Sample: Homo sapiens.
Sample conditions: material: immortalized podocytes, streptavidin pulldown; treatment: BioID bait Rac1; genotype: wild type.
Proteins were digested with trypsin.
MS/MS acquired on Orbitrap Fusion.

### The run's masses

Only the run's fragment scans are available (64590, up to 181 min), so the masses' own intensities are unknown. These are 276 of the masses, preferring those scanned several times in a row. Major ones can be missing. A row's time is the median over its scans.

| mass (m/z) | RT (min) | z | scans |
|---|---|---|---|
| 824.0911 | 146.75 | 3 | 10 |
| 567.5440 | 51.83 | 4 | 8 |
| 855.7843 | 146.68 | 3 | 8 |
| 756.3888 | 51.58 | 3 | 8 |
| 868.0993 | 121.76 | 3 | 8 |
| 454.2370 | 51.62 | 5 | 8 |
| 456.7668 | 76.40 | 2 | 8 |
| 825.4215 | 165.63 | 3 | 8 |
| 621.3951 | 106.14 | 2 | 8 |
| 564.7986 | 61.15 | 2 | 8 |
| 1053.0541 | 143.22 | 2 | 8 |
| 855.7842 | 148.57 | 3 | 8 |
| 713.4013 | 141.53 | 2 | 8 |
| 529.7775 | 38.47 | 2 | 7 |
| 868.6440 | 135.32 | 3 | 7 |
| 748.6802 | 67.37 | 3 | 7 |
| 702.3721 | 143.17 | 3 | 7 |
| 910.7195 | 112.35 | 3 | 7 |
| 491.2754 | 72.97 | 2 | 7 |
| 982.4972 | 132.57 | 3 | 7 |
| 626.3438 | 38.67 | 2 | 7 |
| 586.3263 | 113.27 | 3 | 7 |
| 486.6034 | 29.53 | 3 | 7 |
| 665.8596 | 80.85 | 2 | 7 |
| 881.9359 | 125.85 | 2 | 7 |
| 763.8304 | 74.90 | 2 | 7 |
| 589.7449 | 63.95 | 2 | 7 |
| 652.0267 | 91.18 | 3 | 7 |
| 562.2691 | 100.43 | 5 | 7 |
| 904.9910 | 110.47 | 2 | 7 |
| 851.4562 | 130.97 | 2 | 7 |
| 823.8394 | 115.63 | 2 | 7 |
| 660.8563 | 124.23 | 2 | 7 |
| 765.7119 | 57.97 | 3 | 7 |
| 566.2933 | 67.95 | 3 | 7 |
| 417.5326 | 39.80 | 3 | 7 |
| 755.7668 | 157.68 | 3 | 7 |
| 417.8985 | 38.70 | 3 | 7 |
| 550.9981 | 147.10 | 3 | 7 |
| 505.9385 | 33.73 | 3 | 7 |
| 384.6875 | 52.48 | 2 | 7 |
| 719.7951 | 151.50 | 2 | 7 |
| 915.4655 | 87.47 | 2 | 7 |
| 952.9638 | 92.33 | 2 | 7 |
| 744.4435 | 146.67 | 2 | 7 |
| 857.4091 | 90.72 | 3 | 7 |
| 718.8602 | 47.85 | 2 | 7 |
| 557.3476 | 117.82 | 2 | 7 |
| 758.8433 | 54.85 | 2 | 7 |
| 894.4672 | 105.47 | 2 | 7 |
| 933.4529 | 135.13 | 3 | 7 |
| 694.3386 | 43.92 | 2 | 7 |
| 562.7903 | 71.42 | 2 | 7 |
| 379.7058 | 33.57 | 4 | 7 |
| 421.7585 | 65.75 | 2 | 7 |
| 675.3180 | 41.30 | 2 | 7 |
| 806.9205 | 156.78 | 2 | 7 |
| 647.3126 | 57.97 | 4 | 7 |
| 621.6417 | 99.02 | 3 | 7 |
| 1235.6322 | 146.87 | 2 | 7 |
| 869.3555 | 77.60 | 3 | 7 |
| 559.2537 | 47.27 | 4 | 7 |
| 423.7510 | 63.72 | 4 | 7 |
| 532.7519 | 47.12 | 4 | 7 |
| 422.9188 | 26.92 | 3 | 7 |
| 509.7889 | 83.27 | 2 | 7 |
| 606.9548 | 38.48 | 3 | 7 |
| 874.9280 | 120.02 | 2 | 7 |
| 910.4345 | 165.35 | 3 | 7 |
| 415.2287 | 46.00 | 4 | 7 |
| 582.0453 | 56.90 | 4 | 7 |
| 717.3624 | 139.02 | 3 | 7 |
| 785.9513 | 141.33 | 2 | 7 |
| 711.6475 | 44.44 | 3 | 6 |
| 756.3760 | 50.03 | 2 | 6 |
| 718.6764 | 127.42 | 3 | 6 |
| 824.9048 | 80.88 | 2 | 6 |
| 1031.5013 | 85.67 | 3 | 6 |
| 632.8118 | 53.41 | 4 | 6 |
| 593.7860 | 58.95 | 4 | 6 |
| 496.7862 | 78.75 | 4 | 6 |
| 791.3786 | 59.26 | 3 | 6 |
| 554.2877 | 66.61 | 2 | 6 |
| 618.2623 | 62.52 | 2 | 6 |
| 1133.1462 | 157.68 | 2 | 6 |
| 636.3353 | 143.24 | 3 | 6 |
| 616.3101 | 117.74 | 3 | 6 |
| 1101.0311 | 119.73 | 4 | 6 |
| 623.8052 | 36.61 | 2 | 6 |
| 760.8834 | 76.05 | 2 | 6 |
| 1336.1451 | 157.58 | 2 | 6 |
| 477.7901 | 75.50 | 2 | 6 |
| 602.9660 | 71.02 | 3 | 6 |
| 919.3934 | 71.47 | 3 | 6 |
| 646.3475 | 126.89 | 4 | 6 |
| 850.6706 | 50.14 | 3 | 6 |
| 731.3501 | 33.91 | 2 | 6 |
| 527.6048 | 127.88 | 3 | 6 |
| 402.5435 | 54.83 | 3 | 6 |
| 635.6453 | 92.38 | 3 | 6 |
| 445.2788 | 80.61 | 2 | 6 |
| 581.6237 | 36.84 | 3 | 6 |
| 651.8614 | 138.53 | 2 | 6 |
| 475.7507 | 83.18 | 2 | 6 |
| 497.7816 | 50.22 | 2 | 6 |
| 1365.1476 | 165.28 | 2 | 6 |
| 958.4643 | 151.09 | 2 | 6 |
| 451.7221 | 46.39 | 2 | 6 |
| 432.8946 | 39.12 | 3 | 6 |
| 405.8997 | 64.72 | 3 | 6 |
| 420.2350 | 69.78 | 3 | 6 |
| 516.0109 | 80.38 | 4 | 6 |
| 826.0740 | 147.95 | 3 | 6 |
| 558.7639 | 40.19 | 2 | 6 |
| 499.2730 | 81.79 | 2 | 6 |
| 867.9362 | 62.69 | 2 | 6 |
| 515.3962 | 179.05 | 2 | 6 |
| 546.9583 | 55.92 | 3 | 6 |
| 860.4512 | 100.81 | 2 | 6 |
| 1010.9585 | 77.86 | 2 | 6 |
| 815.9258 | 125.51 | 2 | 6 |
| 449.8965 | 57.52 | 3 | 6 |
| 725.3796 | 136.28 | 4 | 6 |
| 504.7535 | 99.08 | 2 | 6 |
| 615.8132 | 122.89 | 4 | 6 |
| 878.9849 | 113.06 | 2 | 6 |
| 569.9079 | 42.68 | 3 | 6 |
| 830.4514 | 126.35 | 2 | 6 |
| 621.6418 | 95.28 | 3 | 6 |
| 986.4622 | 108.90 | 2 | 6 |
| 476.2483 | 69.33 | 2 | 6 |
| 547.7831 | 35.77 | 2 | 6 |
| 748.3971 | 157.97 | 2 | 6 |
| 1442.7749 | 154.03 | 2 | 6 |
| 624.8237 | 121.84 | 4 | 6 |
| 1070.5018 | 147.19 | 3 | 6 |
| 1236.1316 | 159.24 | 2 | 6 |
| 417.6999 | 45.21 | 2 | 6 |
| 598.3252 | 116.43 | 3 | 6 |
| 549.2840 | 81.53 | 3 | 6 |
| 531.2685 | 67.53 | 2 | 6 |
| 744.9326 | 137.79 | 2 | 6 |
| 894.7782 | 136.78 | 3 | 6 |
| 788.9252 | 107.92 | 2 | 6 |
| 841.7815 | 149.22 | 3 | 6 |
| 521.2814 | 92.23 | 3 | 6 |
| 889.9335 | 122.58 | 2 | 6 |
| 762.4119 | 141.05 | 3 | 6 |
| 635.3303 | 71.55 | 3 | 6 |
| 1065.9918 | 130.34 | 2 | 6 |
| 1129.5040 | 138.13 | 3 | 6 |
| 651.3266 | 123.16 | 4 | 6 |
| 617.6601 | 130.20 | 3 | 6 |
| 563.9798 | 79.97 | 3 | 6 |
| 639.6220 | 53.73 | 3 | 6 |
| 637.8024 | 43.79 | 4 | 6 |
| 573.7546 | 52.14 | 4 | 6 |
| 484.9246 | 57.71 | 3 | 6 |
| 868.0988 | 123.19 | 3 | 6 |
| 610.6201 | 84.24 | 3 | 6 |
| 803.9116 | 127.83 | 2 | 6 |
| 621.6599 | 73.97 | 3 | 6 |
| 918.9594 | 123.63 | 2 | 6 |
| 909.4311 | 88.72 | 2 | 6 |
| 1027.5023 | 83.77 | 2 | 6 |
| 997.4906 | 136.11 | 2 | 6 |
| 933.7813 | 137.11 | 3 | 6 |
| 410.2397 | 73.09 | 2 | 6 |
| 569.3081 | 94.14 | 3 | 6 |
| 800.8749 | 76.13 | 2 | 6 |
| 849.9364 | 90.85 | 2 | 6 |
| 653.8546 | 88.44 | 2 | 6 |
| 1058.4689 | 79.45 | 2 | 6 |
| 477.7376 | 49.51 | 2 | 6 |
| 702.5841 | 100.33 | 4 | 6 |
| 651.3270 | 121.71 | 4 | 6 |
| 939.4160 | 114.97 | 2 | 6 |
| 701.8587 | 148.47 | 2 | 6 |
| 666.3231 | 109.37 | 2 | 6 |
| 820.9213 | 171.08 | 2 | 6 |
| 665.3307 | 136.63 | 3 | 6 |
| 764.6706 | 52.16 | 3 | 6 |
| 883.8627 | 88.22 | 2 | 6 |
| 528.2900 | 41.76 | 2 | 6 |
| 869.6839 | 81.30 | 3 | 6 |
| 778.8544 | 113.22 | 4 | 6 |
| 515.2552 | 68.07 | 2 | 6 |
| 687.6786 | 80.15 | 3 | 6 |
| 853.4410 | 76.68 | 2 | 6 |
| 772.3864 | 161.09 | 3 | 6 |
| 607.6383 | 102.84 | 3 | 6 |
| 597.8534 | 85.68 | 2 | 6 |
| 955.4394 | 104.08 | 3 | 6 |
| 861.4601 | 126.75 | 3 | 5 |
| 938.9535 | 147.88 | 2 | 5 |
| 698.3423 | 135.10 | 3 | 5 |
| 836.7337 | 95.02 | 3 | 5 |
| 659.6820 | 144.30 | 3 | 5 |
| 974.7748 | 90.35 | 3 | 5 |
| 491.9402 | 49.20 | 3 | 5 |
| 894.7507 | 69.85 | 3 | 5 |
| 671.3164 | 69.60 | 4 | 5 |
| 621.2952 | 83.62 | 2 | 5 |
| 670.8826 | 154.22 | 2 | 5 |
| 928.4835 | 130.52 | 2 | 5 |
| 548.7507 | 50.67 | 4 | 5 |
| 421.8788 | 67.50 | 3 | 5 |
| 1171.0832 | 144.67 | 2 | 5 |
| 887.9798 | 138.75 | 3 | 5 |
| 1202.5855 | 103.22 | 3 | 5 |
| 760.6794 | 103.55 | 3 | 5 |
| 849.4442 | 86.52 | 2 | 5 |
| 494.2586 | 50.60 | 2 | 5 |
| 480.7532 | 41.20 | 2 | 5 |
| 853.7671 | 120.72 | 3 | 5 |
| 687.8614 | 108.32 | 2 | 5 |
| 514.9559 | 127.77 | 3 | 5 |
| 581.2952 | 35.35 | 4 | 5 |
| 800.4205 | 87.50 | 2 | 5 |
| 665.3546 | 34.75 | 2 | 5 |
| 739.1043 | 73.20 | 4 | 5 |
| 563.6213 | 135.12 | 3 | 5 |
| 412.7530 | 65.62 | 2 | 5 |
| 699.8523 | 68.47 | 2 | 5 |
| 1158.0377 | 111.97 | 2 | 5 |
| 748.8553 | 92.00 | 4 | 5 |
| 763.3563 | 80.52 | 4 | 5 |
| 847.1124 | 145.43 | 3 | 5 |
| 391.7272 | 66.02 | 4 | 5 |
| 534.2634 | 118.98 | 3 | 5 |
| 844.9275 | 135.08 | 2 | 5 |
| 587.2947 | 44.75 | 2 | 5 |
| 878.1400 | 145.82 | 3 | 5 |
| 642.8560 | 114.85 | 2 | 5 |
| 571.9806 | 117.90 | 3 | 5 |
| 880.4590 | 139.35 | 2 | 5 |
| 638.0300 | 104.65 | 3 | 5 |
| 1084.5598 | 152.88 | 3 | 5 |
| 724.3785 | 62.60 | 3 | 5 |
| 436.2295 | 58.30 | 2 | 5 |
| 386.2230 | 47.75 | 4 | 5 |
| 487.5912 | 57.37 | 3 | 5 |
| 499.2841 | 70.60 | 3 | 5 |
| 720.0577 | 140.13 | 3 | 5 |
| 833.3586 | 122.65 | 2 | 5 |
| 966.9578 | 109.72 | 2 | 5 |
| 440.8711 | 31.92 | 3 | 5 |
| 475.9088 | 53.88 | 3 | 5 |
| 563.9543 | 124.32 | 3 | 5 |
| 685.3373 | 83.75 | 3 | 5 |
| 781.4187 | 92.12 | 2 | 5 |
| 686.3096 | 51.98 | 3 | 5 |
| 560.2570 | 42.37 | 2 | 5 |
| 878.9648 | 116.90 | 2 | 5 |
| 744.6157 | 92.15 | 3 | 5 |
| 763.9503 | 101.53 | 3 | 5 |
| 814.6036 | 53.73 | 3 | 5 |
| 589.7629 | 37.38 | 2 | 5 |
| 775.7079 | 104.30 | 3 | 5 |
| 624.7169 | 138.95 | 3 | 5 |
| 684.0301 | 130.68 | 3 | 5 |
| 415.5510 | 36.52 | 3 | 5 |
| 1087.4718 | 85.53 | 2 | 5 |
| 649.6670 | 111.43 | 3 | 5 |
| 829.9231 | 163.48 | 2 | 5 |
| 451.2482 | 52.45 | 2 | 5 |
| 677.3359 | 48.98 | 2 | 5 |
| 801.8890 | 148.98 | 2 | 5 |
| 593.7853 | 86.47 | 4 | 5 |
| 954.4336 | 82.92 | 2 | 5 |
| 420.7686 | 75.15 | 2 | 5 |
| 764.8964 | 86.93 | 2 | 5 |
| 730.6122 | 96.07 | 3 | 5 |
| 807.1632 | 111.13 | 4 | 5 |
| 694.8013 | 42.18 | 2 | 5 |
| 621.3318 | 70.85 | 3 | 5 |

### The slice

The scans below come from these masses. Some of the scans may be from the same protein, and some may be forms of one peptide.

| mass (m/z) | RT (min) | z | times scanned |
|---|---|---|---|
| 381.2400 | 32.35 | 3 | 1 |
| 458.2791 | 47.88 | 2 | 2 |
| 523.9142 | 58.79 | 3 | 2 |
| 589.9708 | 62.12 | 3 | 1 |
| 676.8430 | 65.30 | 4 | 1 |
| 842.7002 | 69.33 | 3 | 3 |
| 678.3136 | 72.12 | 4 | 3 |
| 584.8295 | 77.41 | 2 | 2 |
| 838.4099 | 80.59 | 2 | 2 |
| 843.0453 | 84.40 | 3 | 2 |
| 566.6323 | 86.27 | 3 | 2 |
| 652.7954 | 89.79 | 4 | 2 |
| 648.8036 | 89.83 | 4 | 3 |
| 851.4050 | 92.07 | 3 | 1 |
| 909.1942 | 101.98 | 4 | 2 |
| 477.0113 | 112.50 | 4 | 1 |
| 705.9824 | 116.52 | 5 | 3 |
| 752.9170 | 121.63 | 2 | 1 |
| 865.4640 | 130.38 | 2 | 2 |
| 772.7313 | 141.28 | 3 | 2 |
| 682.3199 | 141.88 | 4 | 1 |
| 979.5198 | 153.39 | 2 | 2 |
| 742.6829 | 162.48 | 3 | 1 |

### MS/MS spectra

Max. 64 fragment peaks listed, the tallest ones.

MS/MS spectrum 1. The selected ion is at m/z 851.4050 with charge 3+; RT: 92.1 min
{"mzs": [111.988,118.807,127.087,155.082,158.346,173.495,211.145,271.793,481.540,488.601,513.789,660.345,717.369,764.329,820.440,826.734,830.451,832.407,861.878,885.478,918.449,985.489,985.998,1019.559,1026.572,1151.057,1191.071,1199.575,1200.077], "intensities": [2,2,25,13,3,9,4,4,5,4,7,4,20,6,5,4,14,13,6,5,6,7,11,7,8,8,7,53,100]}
Sequence: GPPD[Dehydrated]FSSDEEREPTPVLGSGAAAAGR
Conf.: 0.20
Close rivals: GPPDFS[Dehydrated]SDEEREPTPVLGSGAAAAGR [0.10]
Too few site-determining ions to place the modification firmly.
Source protein: Lamina-associated polypeptide 2, isoforms beta/gamma (TMPO, P42167), if the peptide is right
Peak annotations, taking the likeliest candidate: {"a2+": 127.087, "b2+": 155.082, "y12++": 513.789, "y8+": 660.345, "y9+": 717.369, "y10+": 830.451, "y25+++": 832.407, "b16++": 861.878, "y20++": 985.489, "y20++ M+1": 985.998, "y12+": 1026.572, "y23++": 1151.057, "y24-NH3++": 1191.071, "y24++": 1199.575, "y24++ M+1": 1200.077}

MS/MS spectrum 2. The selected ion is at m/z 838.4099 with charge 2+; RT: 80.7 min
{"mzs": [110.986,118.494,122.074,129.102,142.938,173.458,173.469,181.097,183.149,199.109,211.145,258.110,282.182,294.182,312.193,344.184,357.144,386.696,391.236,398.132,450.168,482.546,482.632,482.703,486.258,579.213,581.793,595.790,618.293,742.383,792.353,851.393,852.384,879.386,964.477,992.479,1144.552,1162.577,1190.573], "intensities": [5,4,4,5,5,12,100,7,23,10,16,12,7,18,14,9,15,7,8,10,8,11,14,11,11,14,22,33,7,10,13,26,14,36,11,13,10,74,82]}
Sequence: SSTPLPTISSSAENT[Formyl]R
Conf.: 0.20
Close rivals: SSTPLPTISS[Formyl]SAENTR [0.10]; SSTPLPTISSS[Formyl]AENTR [0.10]
Too few site-determining ions to place the modification firmly.
Source protein: Lamina-associated polypeptide 2, isoforms beta/gamma (TMPO, P42167), if the peptide is right
Peak annotations, taking the likeliest candidate: {"b3-H2O+": 258.110, "int(TPL-H2O)": 294.182, "int(TPL)": 312.193, "b5+": 486.258, "y11++": 595.790, "y5+": 618.293, "y14-H2O++": 742.383, "y7+": 792.353, "y8+": 879.386, "y9+": 992.479, "y11+": 1190.573}

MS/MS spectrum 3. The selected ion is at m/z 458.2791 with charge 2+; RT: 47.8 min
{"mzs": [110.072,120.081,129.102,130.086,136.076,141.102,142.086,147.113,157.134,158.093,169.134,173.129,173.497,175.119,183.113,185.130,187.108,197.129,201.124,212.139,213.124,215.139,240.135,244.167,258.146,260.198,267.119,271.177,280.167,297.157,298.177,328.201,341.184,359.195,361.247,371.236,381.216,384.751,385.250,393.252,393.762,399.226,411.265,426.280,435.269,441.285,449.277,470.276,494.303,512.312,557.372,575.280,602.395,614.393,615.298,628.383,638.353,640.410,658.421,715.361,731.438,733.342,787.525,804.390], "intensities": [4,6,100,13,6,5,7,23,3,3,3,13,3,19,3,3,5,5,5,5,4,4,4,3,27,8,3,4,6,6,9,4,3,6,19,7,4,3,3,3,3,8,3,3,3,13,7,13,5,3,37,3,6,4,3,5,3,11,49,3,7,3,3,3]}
Sequence: AK[Carboxymethyl]TPVTLK
Conf.: 0.65
Close rivals: none
Source protein: Lamina-associated polypeptide 2, isoforms beta/gamma (TMPO, P42167), if the peptide is right
Peak annotations: {"y1-H2O+": 129.102, "y1-NH3+": 130.086, "y1+": 147.113, "b2-H2O+": 240.135, "b2+": 258.146, "y2+": 260.198, "int(TPV-H2O)": 280.167, "int(TPV)": 298.177, "b3-H2O+": 341.184, "b3+": 359.195, "y3+": 361.247, "int(TPVT)": 399.226, "int(PVTL)": 411.265, "precursor-H2O++": 449.277, "y5+": 557.372, "b6-H2O+": 638.353, "y6-H2O+": 640.410, "y6+": 658.421}

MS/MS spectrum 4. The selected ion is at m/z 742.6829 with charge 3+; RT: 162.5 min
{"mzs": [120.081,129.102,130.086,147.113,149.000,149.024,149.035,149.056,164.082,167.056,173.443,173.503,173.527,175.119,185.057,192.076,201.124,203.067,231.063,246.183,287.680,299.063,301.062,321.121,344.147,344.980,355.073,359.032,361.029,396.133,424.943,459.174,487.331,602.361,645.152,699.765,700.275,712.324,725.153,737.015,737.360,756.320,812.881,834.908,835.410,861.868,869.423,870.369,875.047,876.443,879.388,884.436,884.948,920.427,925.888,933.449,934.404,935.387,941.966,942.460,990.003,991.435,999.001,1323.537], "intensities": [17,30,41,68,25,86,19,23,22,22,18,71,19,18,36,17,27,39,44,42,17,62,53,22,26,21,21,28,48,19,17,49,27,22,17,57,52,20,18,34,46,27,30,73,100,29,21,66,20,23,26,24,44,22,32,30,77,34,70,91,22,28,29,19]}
Sequence: DDLDVTELTNEDLLDQLVK with a calcium ion in place of two protons (+37.947 Da); the site is not settled
Conf.: 0.40
Close rivals: none
Source protein: Lamina-associated polypeptide 2, isoforms beta/gamma (TMPO, P42167), if the peptide is right
Peak annotations: {"y1-H2O+": 129.102, "y1-NH3+": 130.086, "y1+": 147.113, "a2+": 203.067, "b2+": 231.063, "y2+": 246.183, "b3+": 344.147, "b4+": 459.174, "y4+": 487.331, "y5+": 602.361, "precursor-NH3+++": 737.015, "y14++": 834.908, "y14++ M+1": 835.410, "y15++": 884.436, "y16-NH3++": 933.449, "y16++": 941.966, "y16++ M+1": 942.460, "y17-NH3++": 990.003}

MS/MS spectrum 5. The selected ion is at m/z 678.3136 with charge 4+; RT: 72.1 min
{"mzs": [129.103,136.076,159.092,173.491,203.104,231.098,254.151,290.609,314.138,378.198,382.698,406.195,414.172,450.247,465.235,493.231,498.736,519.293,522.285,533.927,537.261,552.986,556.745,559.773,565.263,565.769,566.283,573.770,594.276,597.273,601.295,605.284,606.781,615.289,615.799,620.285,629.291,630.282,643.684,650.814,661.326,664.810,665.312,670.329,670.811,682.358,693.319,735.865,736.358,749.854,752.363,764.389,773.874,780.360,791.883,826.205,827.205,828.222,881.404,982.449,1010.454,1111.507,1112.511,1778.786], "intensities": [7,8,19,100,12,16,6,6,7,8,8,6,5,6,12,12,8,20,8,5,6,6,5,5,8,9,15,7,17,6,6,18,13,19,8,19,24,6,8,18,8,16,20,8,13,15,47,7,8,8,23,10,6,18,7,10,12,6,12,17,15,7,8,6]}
Sequence: RVEHNQSYS[Formyl]QAGITETEWTSGSSK
Conf.: 0.45
Close rivals: RVEHNQS[Formyl]YSQAGITETEWTSGSSK [0.45]
Too few site-determining ions to place the modification firmly.
Source protein: Lamina-associated polypeptide 2, isoforms beta/gamma (TMPO, P42167)
Peak annotations, taking the likeliest candidate: {"y1-H2O+": 129.103, "imm(Y)": 136.076, "imm(W)": 159.092, "y4+": 378.198, "b6++": 382.698, "y5+": 465.235, "b8-H2O++": 498.736, "b4+": 522.285, "b14+++": 533.927, "b9-NH3++": 556.745, "b9++": 565.263, "b9++ M+1": 565.769, "y6+": 566.283, "y11++": 606.781, "b10-H2O++": 620.285, "b10++": 629.291, "b11++": 664.810, "b11++ M+1": 665.312, "b12++": 693.319, "b13++": 749.854, "y7+": 752.363, "b6+": 764.389, "b14-NH3++": 791.883, "y8+": 881.404, "y9+": 982.449, "y10+": 1111.507, "y10+ M+1": 1112.511}

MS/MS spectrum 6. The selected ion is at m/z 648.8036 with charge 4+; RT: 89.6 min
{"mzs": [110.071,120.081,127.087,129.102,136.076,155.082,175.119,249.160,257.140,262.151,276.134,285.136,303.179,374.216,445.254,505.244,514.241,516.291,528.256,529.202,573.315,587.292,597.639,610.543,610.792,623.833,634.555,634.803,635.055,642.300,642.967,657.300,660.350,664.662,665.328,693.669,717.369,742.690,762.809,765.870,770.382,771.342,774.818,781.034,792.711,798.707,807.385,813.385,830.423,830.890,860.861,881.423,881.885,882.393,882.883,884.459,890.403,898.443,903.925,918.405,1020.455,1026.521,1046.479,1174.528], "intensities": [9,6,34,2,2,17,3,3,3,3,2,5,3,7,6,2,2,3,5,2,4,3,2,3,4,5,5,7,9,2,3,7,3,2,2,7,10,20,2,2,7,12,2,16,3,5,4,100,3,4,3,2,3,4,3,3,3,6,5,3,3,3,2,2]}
Sequence: no confident match

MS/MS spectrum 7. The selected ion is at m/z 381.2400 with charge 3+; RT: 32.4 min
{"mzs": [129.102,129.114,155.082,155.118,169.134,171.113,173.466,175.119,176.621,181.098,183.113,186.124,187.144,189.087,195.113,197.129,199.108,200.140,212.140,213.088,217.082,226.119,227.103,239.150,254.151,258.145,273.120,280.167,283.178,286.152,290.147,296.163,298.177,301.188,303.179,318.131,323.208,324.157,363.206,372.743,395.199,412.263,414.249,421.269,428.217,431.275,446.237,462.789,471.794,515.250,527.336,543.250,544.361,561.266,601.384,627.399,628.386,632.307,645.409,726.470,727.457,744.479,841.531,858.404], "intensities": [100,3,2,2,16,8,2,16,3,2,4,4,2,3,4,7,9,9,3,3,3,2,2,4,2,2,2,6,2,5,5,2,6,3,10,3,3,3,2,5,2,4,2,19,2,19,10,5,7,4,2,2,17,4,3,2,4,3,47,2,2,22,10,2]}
Sequence: AKTPVTLKQR
Conf.: 0.99
Close rivals: none
Source protein: Lamina-associated polypeptide 2, isoforms beta/gamma (TMPO, P42167)
Peak annotations: {"imm(R)": 129.114, "int(PV-CO)": 169.134, "int(TP-CO)": 171.113, "y1+": 175.119, "int(TP-H2O)": 181.098, "b2-NH3+": 183.113, "int(PV)": 197.129, "int(TP)": 199.108, "b2+": 200.140, "int(TPV-H2O)": 280.167, "b3-H2O+": 283.178, "y2-NH3+": 286.152, "int(TPV)": 298.177, "b3+": 301.188, "y2+": 303.179, "y5++": 323.208, "y6++": 372.743, "y7-H2O++": 412.263, "y3-NH3+": 414.249, "y7++": 421.269, "y3+": 431.275, "y8-H2O++": 462.789, "y8++": 471.794, "y4-NH3+": 527.336, "y4+": 544.361, "y5-H2O+": 627.399, "y5-NH3+": 628.386, "y5+": 645.409, "y6-H2O+": 726.470, "y6-NH3+": 727.457, "y6+": 744.479, "y7+": 841.531}
Likely interfering peptide: GKPPEADGVDR, charge 3, m/z 380.86; its peaks: b2+ 186.124, y2+ 290.147, y4+ 446.237, y5+ 561.266, y6+ 632.307, y8+ 858.404

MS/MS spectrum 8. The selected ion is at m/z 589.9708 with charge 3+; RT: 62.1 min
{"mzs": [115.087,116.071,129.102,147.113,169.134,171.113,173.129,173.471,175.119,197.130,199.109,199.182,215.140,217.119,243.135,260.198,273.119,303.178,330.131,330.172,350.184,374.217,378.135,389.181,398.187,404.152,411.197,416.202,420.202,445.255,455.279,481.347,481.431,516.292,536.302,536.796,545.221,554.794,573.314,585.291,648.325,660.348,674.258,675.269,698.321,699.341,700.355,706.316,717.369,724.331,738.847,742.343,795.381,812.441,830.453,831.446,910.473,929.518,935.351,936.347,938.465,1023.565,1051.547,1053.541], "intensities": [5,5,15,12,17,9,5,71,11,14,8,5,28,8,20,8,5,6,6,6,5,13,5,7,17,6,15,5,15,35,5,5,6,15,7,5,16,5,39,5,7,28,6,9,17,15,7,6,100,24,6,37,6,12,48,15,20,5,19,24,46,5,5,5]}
Sequence: EEREPTPVLGSGAAAAGR
Conf.: 0.99
Close rivals: none
Source protein: Lamina-associated polypeptide 2, isoforms beta/gamma (TMPO, P42167)
Peak annotations: {"int(PV-CO)": 169.134, "int(LG)": 171.113, "y1+": 175.119, "int(PV)": 197.130, "int(PT)": 199.109, "int(GSGA)": 273.119, "y3+": 303.178, "y9-H2O++": 350.184, "y4+": 374.217, "b7-H2O++": 411.197, "b7++": 420.202, "y5+": 445.255, "y6+": 516.292, "b10++": 554.794, "y7+": 573.314, "y8+": 660.348, "y9+": 717.369, "b6-H2O+": 724.331, "b6+": 742.343, "y10-H2O+": 812.441, "y10+": 830.453, "a8+": 910.473, "y11+": 929.518, "b8+": 938.465, "b9+": 1051.547}

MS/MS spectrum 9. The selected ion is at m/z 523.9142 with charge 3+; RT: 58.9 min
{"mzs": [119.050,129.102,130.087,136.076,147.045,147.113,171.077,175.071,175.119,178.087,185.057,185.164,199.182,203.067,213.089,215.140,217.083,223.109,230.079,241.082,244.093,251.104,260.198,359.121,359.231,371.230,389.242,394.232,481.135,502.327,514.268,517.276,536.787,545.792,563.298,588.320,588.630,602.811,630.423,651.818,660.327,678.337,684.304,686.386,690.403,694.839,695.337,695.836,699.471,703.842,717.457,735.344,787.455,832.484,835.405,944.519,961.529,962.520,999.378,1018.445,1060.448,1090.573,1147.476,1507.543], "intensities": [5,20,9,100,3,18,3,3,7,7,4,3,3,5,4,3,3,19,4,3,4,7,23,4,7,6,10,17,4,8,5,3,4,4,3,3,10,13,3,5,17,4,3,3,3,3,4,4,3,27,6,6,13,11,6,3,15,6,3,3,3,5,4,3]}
Sequence: YSDNEEDSKIELK
Conf.: 0.99
Close rivals: none
Source protein: Lamina-associated polypeptide 2, isoforms beta/gamma (TMPO, P42167)
Peak annotations: {"y1-H2O+": 129.102, "y1-NH3+": 130.087, "imm(Y)": 136.076, "y1+": 147.113, "int(SD-CO)": 175.071, "int(SD-H2O)": 185.057, "int(SD)": 203.067, "a2+": 223.109, "int(DN)": 230.079, "int(NE)": 244.093, "b2+": 251.104, "y2+": 260.198, "int(DNE)": 359.121, "y6++": 359.231, "y3-H2O+": 371.230, "y3+": 389.242, "y4+": 502.327, "y9-H2O++": 536.787, "y9++": 545.792, "y10++": 602.811, "y5+": 630.423, "y11-NH3++": 651.818, "y11++": 660.327, "y12-H2O++": 694.839, "y12-H2O++ M+1": 695.337, "y12-H2O++ M+2": 695.836, "y12++": 703.842, "y6+": 717.457, "y7+": 832.484, "y8+": 961.529, "y9+": 1090.573}

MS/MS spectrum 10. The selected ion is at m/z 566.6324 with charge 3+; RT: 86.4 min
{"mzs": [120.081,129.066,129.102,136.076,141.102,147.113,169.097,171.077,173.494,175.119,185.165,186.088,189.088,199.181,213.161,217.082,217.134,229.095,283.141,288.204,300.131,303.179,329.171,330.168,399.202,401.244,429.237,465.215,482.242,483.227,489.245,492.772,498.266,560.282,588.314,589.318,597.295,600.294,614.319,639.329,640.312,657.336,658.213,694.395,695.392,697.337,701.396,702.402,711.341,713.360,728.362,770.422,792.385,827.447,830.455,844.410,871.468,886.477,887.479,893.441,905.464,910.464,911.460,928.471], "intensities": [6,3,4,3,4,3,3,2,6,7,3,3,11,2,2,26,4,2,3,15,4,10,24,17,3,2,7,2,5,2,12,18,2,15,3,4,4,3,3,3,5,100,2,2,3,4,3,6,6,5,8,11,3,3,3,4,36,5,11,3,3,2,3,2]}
Sequence: SELVANNVTLPAGEQR
Conf.: 0.99
Close rivals: none
Source protein: Lamina-associated polypeptide 2, isoforms beta/gamma (TMPO, P42167)
Peak annotations: {"int(AG)": 129.066, "int(PA-CO)": 141.102, "int(PA)": 169.097, "y1+": 175.119, "int(LV-CO)": 185.165, "int(AN)": 186.088, "a2+": 189.088, "int(LV)": 213.161, "b2+": 217.082, "int(NN)": 229.095, "int(ANN)": 300.131, "y2+": 303.179, "y6++": 329.171, "b3+": 330.168, "int(VANN)": 399.202, "a4+": 401.244, "b4+": 429.237, "y4+": 489.245, "y5+": 560.282, "b6-NH3+": 597.295, "b6+": 614.319, "y6-H2O+": 639.329, "y6-NH3+": 640.312, "y6+": 657.336, "b7-NH3+": 711.341, "b7+": 728.362, "y7+": 770.422, "y8+": 871.468, "b9-H2O+": 910.464, "b9-NH3+": 911.460, "b9+": 928.471}

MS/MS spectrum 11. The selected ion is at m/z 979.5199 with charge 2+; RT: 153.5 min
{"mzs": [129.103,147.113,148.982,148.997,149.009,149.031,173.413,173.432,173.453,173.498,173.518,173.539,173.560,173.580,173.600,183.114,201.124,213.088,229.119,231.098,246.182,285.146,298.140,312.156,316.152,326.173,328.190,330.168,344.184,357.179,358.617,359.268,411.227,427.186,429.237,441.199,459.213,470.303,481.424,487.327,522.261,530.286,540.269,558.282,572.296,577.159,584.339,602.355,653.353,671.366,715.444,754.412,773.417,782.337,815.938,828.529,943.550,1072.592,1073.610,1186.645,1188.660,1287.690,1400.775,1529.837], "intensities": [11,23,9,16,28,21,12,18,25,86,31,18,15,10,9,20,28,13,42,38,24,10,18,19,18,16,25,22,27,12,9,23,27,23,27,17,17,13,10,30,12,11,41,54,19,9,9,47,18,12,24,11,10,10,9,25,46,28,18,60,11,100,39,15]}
Sequence: LDVTELTNEDLLDQLVK
Conf.: 0.99
Close rivals: none
Source protein: Lamina-associated polypeptide 2, isoforms beta/gamma (TMPO, P42167)
Peak annotations: {"y1-H2O+": 129.103, "y1+": 147.113, "a2+": 201.124, "int(TE-H2O)": 213.088, "b2+": 229.119, "int(TE)": 231.098, "y2+": 246.182, "int(DVT-H2O)": 298.140, "int(VTE-H2O)": 312.156, "int(DVT)": 316.152, "int(TEL-H2O)": 326.173, "b3+": 328.190, "int(VTE)": 330.168, "int(TEL)": 344.184, "int(LDQ)": 357.179, "y3+": 359.268, "b4-H2O+": 411.227, "b4+": 429.237, "y4-NH3+": 470.303, "y4+": 487.327, "a5+": 530.286, "b5-H2O+": 540.269, "b5+": 558.282, "y5-H2O+": 584.339, "y5+": 602.355, "b6-H2O+": 653.353, "b6+": 671.366, "y6+": 715.444, "b7-H2O+": 754.412, "y14++": 815.938, "y7+": 828.529, "y8+": 943.550, "y9+": 1072.592, "y10+": 1186.645, "y11+": 1287.690, "y12+": 1400.775, "y13+": 1529.837}

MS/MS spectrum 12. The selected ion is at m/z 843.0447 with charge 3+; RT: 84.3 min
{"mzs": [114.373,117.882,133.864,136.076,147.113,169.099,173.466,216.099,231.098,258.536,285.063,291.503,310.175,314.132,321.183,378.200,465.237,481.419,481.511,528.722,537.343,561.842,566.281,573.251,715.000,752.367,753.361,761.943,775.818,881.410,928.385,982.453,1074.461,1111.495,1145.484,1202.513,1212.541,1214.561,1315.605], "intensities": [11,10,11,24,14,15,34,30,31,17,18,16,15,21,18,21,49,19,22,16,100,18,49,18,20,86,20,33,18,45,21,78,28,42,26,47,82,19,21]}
Sequence: VEHN[Deamidated]QSYSQAGITETEWTSGSSK
Conf.: 0.75
Close rivals: VEHNQ[Deamidated]SYSQAGITETEWTSGSSK [0.10]
Too few site-determining ions to place the modification firmly.
Source protein: Lamina-associated polypeptide 2, isoforms beta/gamma (TMPO, P42167)
Peak annotations, taking the likeliest candidate: {"imm(Y)": 136.076, "y1+": 147.113, "int(QS)": 216.099, "int(TE)": 231.098, "y3+": 321.183, "y4+": 378.200, "y5+": 465.237, "b9-H2O++": 528.722, "y6+": 566.281, "b10++": 573.251, "y7+": 752.367, "y8+": 881.410, "b8-H2O+": 928.385, "y9+": 982.453, "b9+": 1074.461, "y10+": 1111.495, "b10+": 1145.484, "b11+": 1202.513, "y11+": 1212.541, "y22++": 1214.561, "b12+": 1315.605}

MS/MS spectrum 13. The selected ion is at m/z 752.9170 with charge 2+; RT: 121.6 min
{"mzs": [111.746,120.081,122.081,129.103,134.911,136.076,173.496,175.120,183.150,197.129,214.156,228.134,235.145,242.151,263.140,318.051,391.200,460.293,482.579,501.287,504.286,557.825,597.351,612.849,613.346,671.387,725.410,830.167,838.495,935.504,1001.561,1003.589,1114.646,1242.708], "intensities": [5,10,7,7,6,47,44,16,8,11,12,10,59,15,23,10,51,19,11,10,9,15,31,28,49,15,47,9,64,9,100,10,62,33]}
Sequence: YVQLYLQHLTAR
Conf.: 0.99
Close rivals: none
Source protein: Lamina-associated polypeptide 2, isoforms beta/gamma (TMPO, P42167)
Peak annotations: {"imm(Y)": 136.076, "y1+": 175.120, "int(QL-CO)": 214.156, "int(VQ)": 228.134, "a2+": 235.145, "int(QL)": 242.151, "b2+": 263.140, "b3+": 391.200, "y4+": 460.293, "y8++": 501.287, "b4+": 504.286, "y9++": 557.825, "y5+": 597.351, "y10-H2O++": 612.849, "y10-NH3++": 613.346, "y11++": 671.387, "y6+": 725.410, "y7+": 838.495, "y8+": 1001.561, "y9+": 1114.646, "y10+": 1242.708}

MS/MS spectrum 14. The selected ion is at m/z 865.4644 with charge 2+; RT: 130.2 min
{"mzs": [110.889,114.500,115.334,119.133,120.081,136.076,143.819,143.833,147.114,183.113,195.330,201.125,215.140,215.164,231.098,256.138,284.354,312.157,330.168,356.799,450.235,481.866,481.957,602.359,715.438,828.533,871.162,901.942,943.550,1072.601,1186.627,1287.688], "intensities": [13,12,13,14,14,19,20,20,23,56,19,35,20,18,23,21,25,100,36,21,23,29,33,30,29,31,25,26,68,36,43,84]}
Compared with scan 11, the neutral mass is about 228.11 Da lighter. Recurring here: scan 11's y1+, y5+, y6+, y7+, y8+, y9+, y10+ and y11+. Shifted by that mass: that scan's b4+ to 201.125 (b2+ here), b5+ to 330.168 (b3+ here).
Sequence: VTELTNEDLLDQLVK
Conf.: 0.99
Close rivals: none
Source protein: Lamina-associated polypeptide 2, isoforms beta/gamma (TMPO, P42167)
Peak annotations: {"y1+": 147.114, "b2-H2O+": 183.113, "b2+": 201.125, "int(LT)": 215.140, "int(TE)": 231.098, "b3-H2O+": 312.157, "b3+": 330.168, "y5+": 602.359, "y6+": 715.438, "y7+": 828.533, "y8+": 943.550, "y9+": 1072.601, "y10+": 1186.627, "y11+": 1287.688}

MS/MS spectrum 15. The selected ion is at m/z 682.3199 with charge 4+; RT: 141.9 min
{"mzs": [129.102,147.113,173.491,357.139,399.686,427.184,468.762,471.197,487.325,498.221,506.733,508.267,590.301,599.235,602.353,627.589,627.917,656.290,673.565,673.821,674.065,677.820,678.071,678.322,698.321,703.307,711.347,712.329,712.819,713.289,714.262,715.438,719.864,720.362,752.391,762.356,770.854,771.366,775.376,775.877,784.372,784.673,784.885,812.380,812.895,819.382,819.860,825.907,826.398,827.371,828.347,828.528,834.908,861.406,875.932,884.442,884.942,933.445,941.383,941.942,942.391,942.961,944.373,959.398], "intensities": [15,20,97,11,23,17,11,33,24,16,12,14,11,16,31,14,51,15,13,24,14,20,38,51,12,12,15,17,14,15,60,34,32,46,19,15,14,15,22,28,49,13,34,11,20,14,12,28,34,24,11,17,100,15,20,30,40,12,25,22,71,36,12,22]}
Sequence: QEDKDDLDVTELTNEDLLDQLVK with a calcium ion in place of two protons (+37.947 Da); the site is not settled
Conf.: 0.40
Close rivals: none
Source protein: Lamina-associated polypeptide 2, isoforms beta/gamma (TMPO, P42167), if the peptide is right
Peak annotations: {"y1-H2O+": 129.102, "y1+": 147.113, "b6-H2O++": 357.139, "b8-H2O++": 471.197, "y4+": 487.325, "b5-NH3+": 599.235, "y5+": 602.353, "precursor-H2O++++": 677.820, "precursor-NH3++++": 678.071, "precursor-NH3++++ M+1": 678.322, "y12-NH3++": 711.347, "b6-NH3+": 714.262, "y6+": 715.438, "y12++": 719.864, "y12++ M+1": 720.362, "y13-H2O++": 775.376, "y13-NH3++": 775.877, "y13++": 784.372, "y14-H2O++": 825.907, "y14-NH3++": 826.398, "y7+": 828.528, "y14++": 834.908, "y15-NH3++": 875.932, "y15++": 884.442, "y15++ M+1": 884.942, "y16-NH3++": 933.445, "b8-H2O+": 941.383, "y16++": 941.942, "b8+": 959.398}

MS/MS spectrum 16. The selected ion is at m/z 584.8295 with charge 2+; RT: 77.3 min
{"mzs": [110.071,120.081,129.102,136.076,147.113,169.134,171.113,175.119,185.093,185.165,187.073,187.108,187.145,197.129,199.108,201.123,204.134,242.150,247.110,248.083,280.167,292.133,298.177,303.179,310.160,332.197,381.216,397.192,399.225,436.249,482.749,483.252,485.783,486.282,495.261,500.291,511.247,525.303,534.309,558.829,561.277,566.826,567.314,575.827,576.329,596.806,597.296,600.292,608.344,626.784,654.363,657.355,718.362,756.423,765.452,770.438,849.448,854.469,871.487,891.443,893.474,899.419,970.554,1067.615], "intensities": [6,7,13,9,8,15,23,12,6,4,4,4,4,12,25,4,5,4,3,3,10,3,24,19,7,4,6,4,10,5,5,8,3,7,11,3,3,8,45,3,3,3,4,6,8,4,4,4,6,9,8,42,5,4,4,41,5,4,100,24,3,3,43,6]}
Sequence: TPVTLK[Biotin]QR
Conf.: 0.90
Close rivals: none
Source protein: Lamina-associated polypeptide 2, isoforms beta/gamma (TMPO, P42167)
Peak annotations: {"int(PV-CO)": 169.134, "a2+": 171.113, "y1+": 175.119, "int(PV)": 197.129, "b2+": 199.108, "int(VT)": 201.123, "b3-H2O+": 280.167, "b3+": 298.177, "y2+": 303.179, "b4-H2O+": 381.216, "b4+": 399.225, "y5++": 436.249, "y6++": 485.783, "y7-H2O++": 525.303, "y7++": 534.309, "precursor-H2O++": 575.827, "precursor-H2O++ M+1": 576.329, "y3+": 657.355, "y4+": 770.438, "b6-NH3+": 849.448, "y5-NH3+": 854.469, "y5+": 871.487, "y6+": 970.554, "y7+": 1067.615}

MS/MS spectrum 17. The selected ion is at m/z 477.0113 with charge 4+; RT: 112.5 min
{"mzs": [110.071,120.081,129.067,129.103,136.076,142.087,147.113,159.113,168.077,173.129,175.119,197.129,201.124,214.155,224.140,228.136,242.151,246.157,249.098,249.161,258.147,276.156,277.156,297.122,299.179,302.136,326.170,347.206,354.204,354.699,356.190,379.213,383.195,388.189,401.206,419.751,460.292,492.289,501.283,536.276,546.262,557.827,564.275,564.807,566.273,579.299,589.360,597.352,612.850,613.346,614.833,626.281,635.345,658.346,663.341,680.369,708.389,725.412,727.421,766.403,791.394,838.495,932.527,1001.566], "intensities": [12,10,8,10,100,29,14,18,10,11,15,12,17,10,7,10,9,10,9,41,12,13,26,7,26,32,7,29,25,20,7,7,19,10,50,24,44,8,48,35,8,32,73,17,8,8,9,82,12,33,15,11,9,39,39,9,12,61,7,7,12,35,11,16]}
Relative to scan 13, this peptide measures about 400.20 Da heavier. Shared peaks include scan 13's y1+, y4+, y5+, y6+, y7+, y8+, y8++ and y9++. Moved by the same mass: that scan's b2+ to 663.341 (b5+ here), b3+ to 791.394 (b6+ here).
Sequence: K[Carboxymethyl]DVYVQLYLQHLTAR
Conf.: 0.70
Close rivals: none
Source protein: Lamina-associated polypeptide 2, isoforms beta/gamma (TMPO, P42167), if the peptide is right
Peak annotations: {"imm(H)": 110.071, "imm(Y)": 136.076, "a1+": 159.113, "y1+": 175.119, "int(QL-CO)": 214.155, "int(VQ)": 228.136, "int(QL)": 242.151, "y2+": 246.157, "int(LY-CO)": 249.161, "int(LY)": 277.156, "y5++": 299.179, "b2+": 302.136, "y3+": 347.206, "y6-H2O++": 354.204, "y6-NH3++": 354.699, "int(LQH)": 379.213, "b3-H2O+": 383.195, "b3+": 401.206, "y7++": 419.751, "y4+": 460.292, "y8++": 501.283, "a4+": 536.276, "b4-H2O+": 546.262, "y9++": 557.827, "b4+": 564.275, "y5+": 597.352, "y10-H2O++": 612.850, "y10-NH3++": 613.346, "a5+": 635.345, "b5+": 663.341, "y6-NH3+": 708.389, "y6+": 725.412, "b6+": 791.394, "y7+": 838.495, "y8+": 1001.566}

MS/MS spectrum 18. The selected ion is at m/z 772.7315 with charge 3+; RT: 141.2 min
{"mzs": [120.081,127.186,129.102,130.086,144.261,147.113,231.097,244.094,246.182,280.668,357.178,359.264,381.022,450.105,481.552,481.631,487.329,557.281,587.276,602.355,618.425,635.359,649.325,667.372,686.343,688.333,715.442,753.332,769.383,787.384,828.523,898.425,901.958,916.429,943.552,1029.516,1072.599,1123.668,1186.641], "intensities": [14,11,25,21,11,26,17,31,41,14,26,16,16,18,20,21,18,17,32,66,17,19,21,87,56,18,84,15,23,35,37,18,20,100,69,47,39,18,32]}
Relative to scan 11, this peptide measures about 358.15 Da heavier. Recurring here: scan 11's y3+, y4+, y5+, y6+, y7+, y8+, y9+ and y10+. Shifted by that mass: scan 11's b2+ to 587.276 (b5+ here), b3+ to 686.343 (b6+ here), b4+ to 787.384 (b7+ here), b5+ to 916.429 (b8+ here), b6+ to 1029.516 (b9+ here).
Sequence: KDDLDVTELTNEDLLDQLVK
Conf.: 0.99
Close rivals: none
Source protein: Lamina-associated polypeptide 2, isoforms beta/gamma (TMPO, P42167)
Peak annotations: {"y1-H2O+": 129.102, "y1-NH3+": 130.086, "y1+": 147.113, "int(TE)": 231.097, "int(NE)": 244.094, "y2+": 246.182, "int(LDQ)": 357.178, "y3+": 359.264, "y4+": 487.329, "b10-NH3++": 557.281, "b5+": 587.276, "y5+": 602.355, "b6+": 686.343, "y6+": 715.442, "b7-H2O+": 769.383, "b7+": 787.384, "y7+": 828.523, "b8-H2O+": 898.425, "b8+": 916.429, "y8+": 943.552, "b9+": 1029.516, "y9+": 1072.599, "y10+": 1186.641}

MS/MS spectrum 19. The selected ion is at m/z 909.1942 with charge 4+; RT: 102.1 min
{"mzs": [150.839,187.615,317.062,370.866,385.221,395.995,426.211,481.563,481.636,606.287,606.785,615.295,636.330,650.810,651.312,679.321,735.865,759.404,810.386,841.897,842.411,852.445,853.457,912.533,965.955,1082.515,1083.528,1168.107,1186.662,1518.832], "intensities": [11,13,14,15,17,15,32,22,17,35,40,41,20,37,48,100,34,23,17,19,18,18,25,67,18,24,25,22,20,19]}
Sequence: RVEHNQSYSQAGITETEWTSGSSK[Carboxymethyl]GGPLQALTR
Conf.: 0.35
Close rivals: none
Source protein: Lamina-associated polypeptide 2, isoforms beta/gamma (TMPO, P42167), if the peptide is right
Peak annotations: {"b3+": 385.221, "b7++": 426.211, "b10-H2O++": 606.287, "b10-NH3++": 606.785, "b10++": 615.295, "b5+": 636.330, "b11++": 650.810, "b11++ M+1": 651.312, "b12++": 679.321, "b13++": 735.865, "y15++": 759.404, "b15-H2O++": 841.897, "y16++": 852.445, "y9+": 912.533, "b17++": 965.955, "b30+++": 1082.515}

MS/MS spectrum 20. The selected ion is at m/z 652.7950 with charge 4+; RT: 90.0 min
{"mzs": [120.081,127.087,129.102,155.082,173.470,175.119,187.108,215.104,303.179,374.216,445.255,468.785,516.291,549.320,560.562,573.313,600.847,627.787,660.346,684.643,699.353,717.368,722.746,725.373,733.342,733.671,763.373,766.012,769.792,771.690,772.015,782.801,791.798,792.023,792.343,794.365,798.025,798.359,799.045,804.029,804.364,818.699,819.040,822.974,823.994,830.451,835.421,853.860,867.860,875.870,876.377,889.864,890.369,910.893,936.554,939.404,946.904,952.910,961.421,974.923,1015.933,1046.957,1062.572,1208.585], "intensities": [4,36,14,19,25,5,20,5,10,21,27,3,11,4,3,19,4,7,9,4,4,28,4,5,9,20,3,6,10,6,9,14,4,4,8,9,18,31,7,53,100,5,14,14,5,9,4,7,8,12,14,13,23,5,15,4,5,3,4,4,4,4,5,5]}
Sequence: GPPDFSSDEEREPTPVLGSGAAAAGR and a calcium ion in place of two protons (+37.947 Da), position not fixed by the fragments
Conf.: 0.40
Close rivals: none
Source protein: Lamina-associated polypeptide 2, isoforms beta/gamma (TMPO, P42167), if the peptide is right
Peak annotations: {"imm(F)": 120.081, "a2+": 127.087, "b2+": 155.082, "y1+": 175.119, "y3+": 303.179, "y4+": 374.216, "y5+": 445.255, "y6+": 516.291, "y7+": 573.313, "y8+": 660.346, "y9-H2O+": 699.353, "y9+": 717.368, "b14-H2O++": 782.801, "b14++": 791.798, "y24+++": 818.699, "y10+": 830.451, "b16++": 889.864, "b16++ M+1": 890.369, "b18++": 974.923, "b20++": 1046.957}

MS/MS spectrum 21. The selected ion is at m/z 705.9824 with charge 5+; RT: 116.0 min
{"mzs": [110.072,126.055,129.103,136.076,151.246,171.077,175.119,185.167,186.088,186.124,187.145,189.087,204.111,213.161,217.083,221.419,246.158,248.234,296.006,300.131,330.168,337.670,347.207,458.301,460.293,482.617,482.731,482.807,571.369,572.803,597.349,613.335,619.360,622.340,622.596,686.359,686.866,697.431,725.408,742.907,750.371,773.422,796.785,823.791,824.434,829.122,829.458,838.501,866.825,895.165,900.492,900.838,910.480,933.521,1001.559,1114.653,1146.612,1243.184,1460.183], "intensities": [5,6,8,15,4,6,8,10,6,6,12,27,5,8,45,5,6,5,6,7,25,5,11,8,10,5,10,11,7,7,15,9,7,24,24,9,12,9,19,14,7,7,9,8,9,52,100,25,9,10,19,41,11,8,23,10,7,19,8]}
Against scan 10, the neutral mass is about 1828.00 Da heavier. Shared peaks include scan 10's b2+, b3+ and y1+. Shifted by that mass, divided by the ion's charge: scan 10's y6++ to 1243.184 (y21++ here).
Sequence: SELVANNVTLPAGEQRKDVYVQLYLQHLTAR
Conf.: 0.99
Close rivals: none
Source protein: Lamina-associated polypeptide 2, isoforms beta/gamma (TMPO, P42167)
Peak annotations: {"imm(H)": 110.072, "imm(Y)": 136.076, "y1+": 175.119, "int(LV-CO)": 185.167, "int(AN)": 186.088, "a2+": 189.087, "int(LV)": 213.161, "b2+": 217.083, "y2+": 246.158, "int(ANN)": 300.131, "b3+": 330.168, "y3+": 347.207, "y4+": 460.293, "y5+": 597.349, "y10-NH3++": 613.335, "y6+": 725.408, "y20+++": 796.785, "y21+++": 829.122, "y21+++ M+1": 829.458, "y7+": 838.501, "y22+++": 866.825, "y23+++": 900.492, "b9-H2O+": 910.480, "y24+++": 933.521, "y8+": 1001.559, "y9+": 1114.653, "y21++": 1243.184}

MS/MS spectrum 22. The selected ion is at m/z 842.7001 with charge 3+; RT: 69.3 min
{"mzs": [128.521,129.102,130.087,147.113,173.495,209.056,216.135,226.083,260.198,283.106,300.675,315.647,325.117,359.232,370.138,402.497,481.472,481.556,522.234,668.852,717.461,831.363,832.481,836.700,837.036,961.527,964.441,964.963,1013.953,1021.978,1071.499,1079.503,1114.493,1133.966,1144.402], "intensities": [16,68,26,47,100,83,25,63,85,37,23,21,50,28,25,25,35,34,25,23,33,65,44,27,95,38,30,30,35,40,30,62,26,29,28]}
Compared with scan 9, the neutral mass is about 956.36 Da heavier. Recurring here: that scan's y1+, y2+, y6+, y6++, y7+ and y8+.
Sequence: [Gln->pyro-Glu]-QNGSNDSDRYSDNEEDSKIELK
Conf.: 0.90
Close rivals: none
Source protein: Lamina-associated polypeptide 2, isoforms beta/gamma (TMPO, P42167)
Peak annotations: {"y1-H2O+": 129.102, "y1-NH3+": 130.087, "y1+": 147.113, "b2-NH3+": 209.056, "int(SK)": 216.135, "b2+": 226.083, "y2+": 260.198, "b3+": 283.106, "y6++": 359.232, "b4+": 370.138, "int(SDRY)": 522.234, "y6+": 717.461, "y7+": 832.481, "precursor-H2O+++": 836.700, "precursor-NH3+++": 837.036, "y8+": 961.527, "y16++": 964.441, "y17++": 1021.978, "b20++": 1133.966}

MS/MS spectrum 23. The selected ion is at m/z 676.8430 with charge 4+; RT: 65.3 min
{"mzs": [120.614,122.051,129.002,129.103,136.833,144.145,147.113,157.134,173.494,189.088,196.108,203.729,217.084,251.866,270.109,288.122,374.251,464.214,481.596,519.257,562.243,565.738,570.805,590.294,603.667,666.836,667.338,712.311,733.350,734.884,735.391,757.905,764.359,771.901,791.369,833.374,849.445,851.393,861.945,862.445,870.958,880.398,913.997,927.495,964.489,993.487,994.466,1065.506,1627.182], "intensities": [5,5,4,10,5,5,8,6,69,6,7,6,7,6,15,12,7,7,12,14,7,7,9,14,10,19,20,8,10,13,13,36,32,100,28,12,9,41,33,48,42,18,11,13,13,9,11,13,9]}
Sequence: LREQGTESRSSTPLPTISSSAENTR
Conf.: 0.90
Close rivals: none
Source protein: Lamina-associated polypeptide 2, isoforms beta/gamma (TMPO, P42167)
Peak annotations: {"int(ST)": 189.088, "int(ES)": 217.084, "int(GTE-H2O)": 270.109, "int(GTE)": 288.122, "y4+": 519.257, "y5+": 590.294, "b12++": 666.836, "b12++ M+1": 667.338, "y7+": 764.359, "b14++": 771.901, "y8-H2O+": 833.374, "y8+": 851.393, "b16-H2O++": 861.945, "b16-NH3++": 862.445, "b16++": 870.958, "b17++": 927.495, "y9+": 964.489}

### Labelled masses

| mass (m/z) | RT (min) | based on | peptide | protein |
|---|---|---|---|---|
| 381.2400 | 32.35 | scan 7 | AKTPVTLKQR | TMPO |
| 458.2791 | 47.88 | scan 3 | AK[Carboxymethyl]TPVTLK (uncertain) | TMPO, if the peptide is right |
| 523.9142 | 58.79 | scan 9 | YSDNEEDSKIELK | TMPO |
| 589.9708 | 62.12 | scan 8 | EEREPTPVLGSGAAAAGR | TMPO |
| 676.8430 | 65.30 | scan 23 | LREQGTESRSSTPLPTISSSAENTR | TMPO |
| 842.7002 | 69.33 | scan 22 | [Gln->pyro-Glu]-QNGSNDSDRYSDNEEDSKIELK | TMPO |
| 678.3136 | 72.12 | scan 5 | RVEHNQSYS[Formyl]QAGITETEWTSGSSK (site uncertain) | TMPO |
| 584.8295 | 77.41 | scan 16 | TPVTLK[Biotin]QR | TMPO |
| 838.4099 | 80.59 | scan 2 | SSTPLPTISSSAENT[Formyl]R (only a guess) | TMPO, if the peptide is right |
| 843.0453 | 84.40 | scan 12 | VEHN[Deamidated]QSYSQAGITETEWTSGSSK (site uncertain) | TMPO |
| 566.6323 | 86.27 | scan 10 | SELVANNVTLPAGEQR | TMPO |
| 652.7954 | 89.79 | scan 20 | GPPDFSSDEEREPTPVLGSGAAAAGR and a calcium ion in place of two protons (+37.947 Da), position not fixed by the fragments (only a guess) | TMPO, if the peptide is right |
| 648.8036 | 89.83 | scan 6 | not assigned | - |
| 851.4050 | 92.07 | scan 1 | GPPD[Dehydrated]FSSDEEREPTPVLGSGAAAAGR (only a guess) | TMPO, if the peptide is right |
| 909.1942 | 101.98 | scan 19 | RVEHNQSYSQAGITETEWTSGSSK[Carboxymethyl]GGPLQALTR (only a guess) | TMPO, if the peptide is right |
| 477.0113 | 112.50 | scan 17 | K[Carboxymethyl]DVYVQLYLQHLTAR (uncertain) | TMPO, if the peptide is right |
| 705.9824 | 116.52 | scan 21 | SELVANNVTLPAGEQRKDVYVQLYLQHLTAR | TMPO |
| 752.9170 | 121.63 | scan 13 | YVQLYLQHLTAR | TMPO |
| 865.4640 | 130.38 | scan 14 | VTELTNEDLLDQLVK | TMPO |
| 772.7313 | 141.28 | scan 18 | KDDLDVTELTNEDLLDQLVK | TMPO |
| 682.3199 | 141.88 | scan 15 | QEDKDDLDVTELTNEDLLDQLVK with a calcium ion in place of two protons (+37.947 Da); the site is not settled (only a guess) | TMPO, if the peptide is right |
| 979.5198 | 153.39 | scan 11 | LDVTELTNEDLLDQLVK | TMPO |
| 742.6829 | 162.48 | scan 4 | DDLDVTELTNEDLLDQLVK and a calcium ion in place of two protons (+37.947 Da), position not fixed by the fragments (only a guess) | TMPO, if the peptide is right |

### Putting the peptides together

- Scans 5, 7, 8, 9, 10, 11, 12, 13, 14, 16, 18, 21, 22 and 23: 14 peptides of Lamina-associated polypeptide 2, isoforms beta/gamma (TMPO, P42167). These scans cover residues 18-48, 69-86, 107-126, 149-195 and 206-239 of its 454 residues. Scans 1, 2, 3, 4, 15, 17, 19 and 20 may belong here too.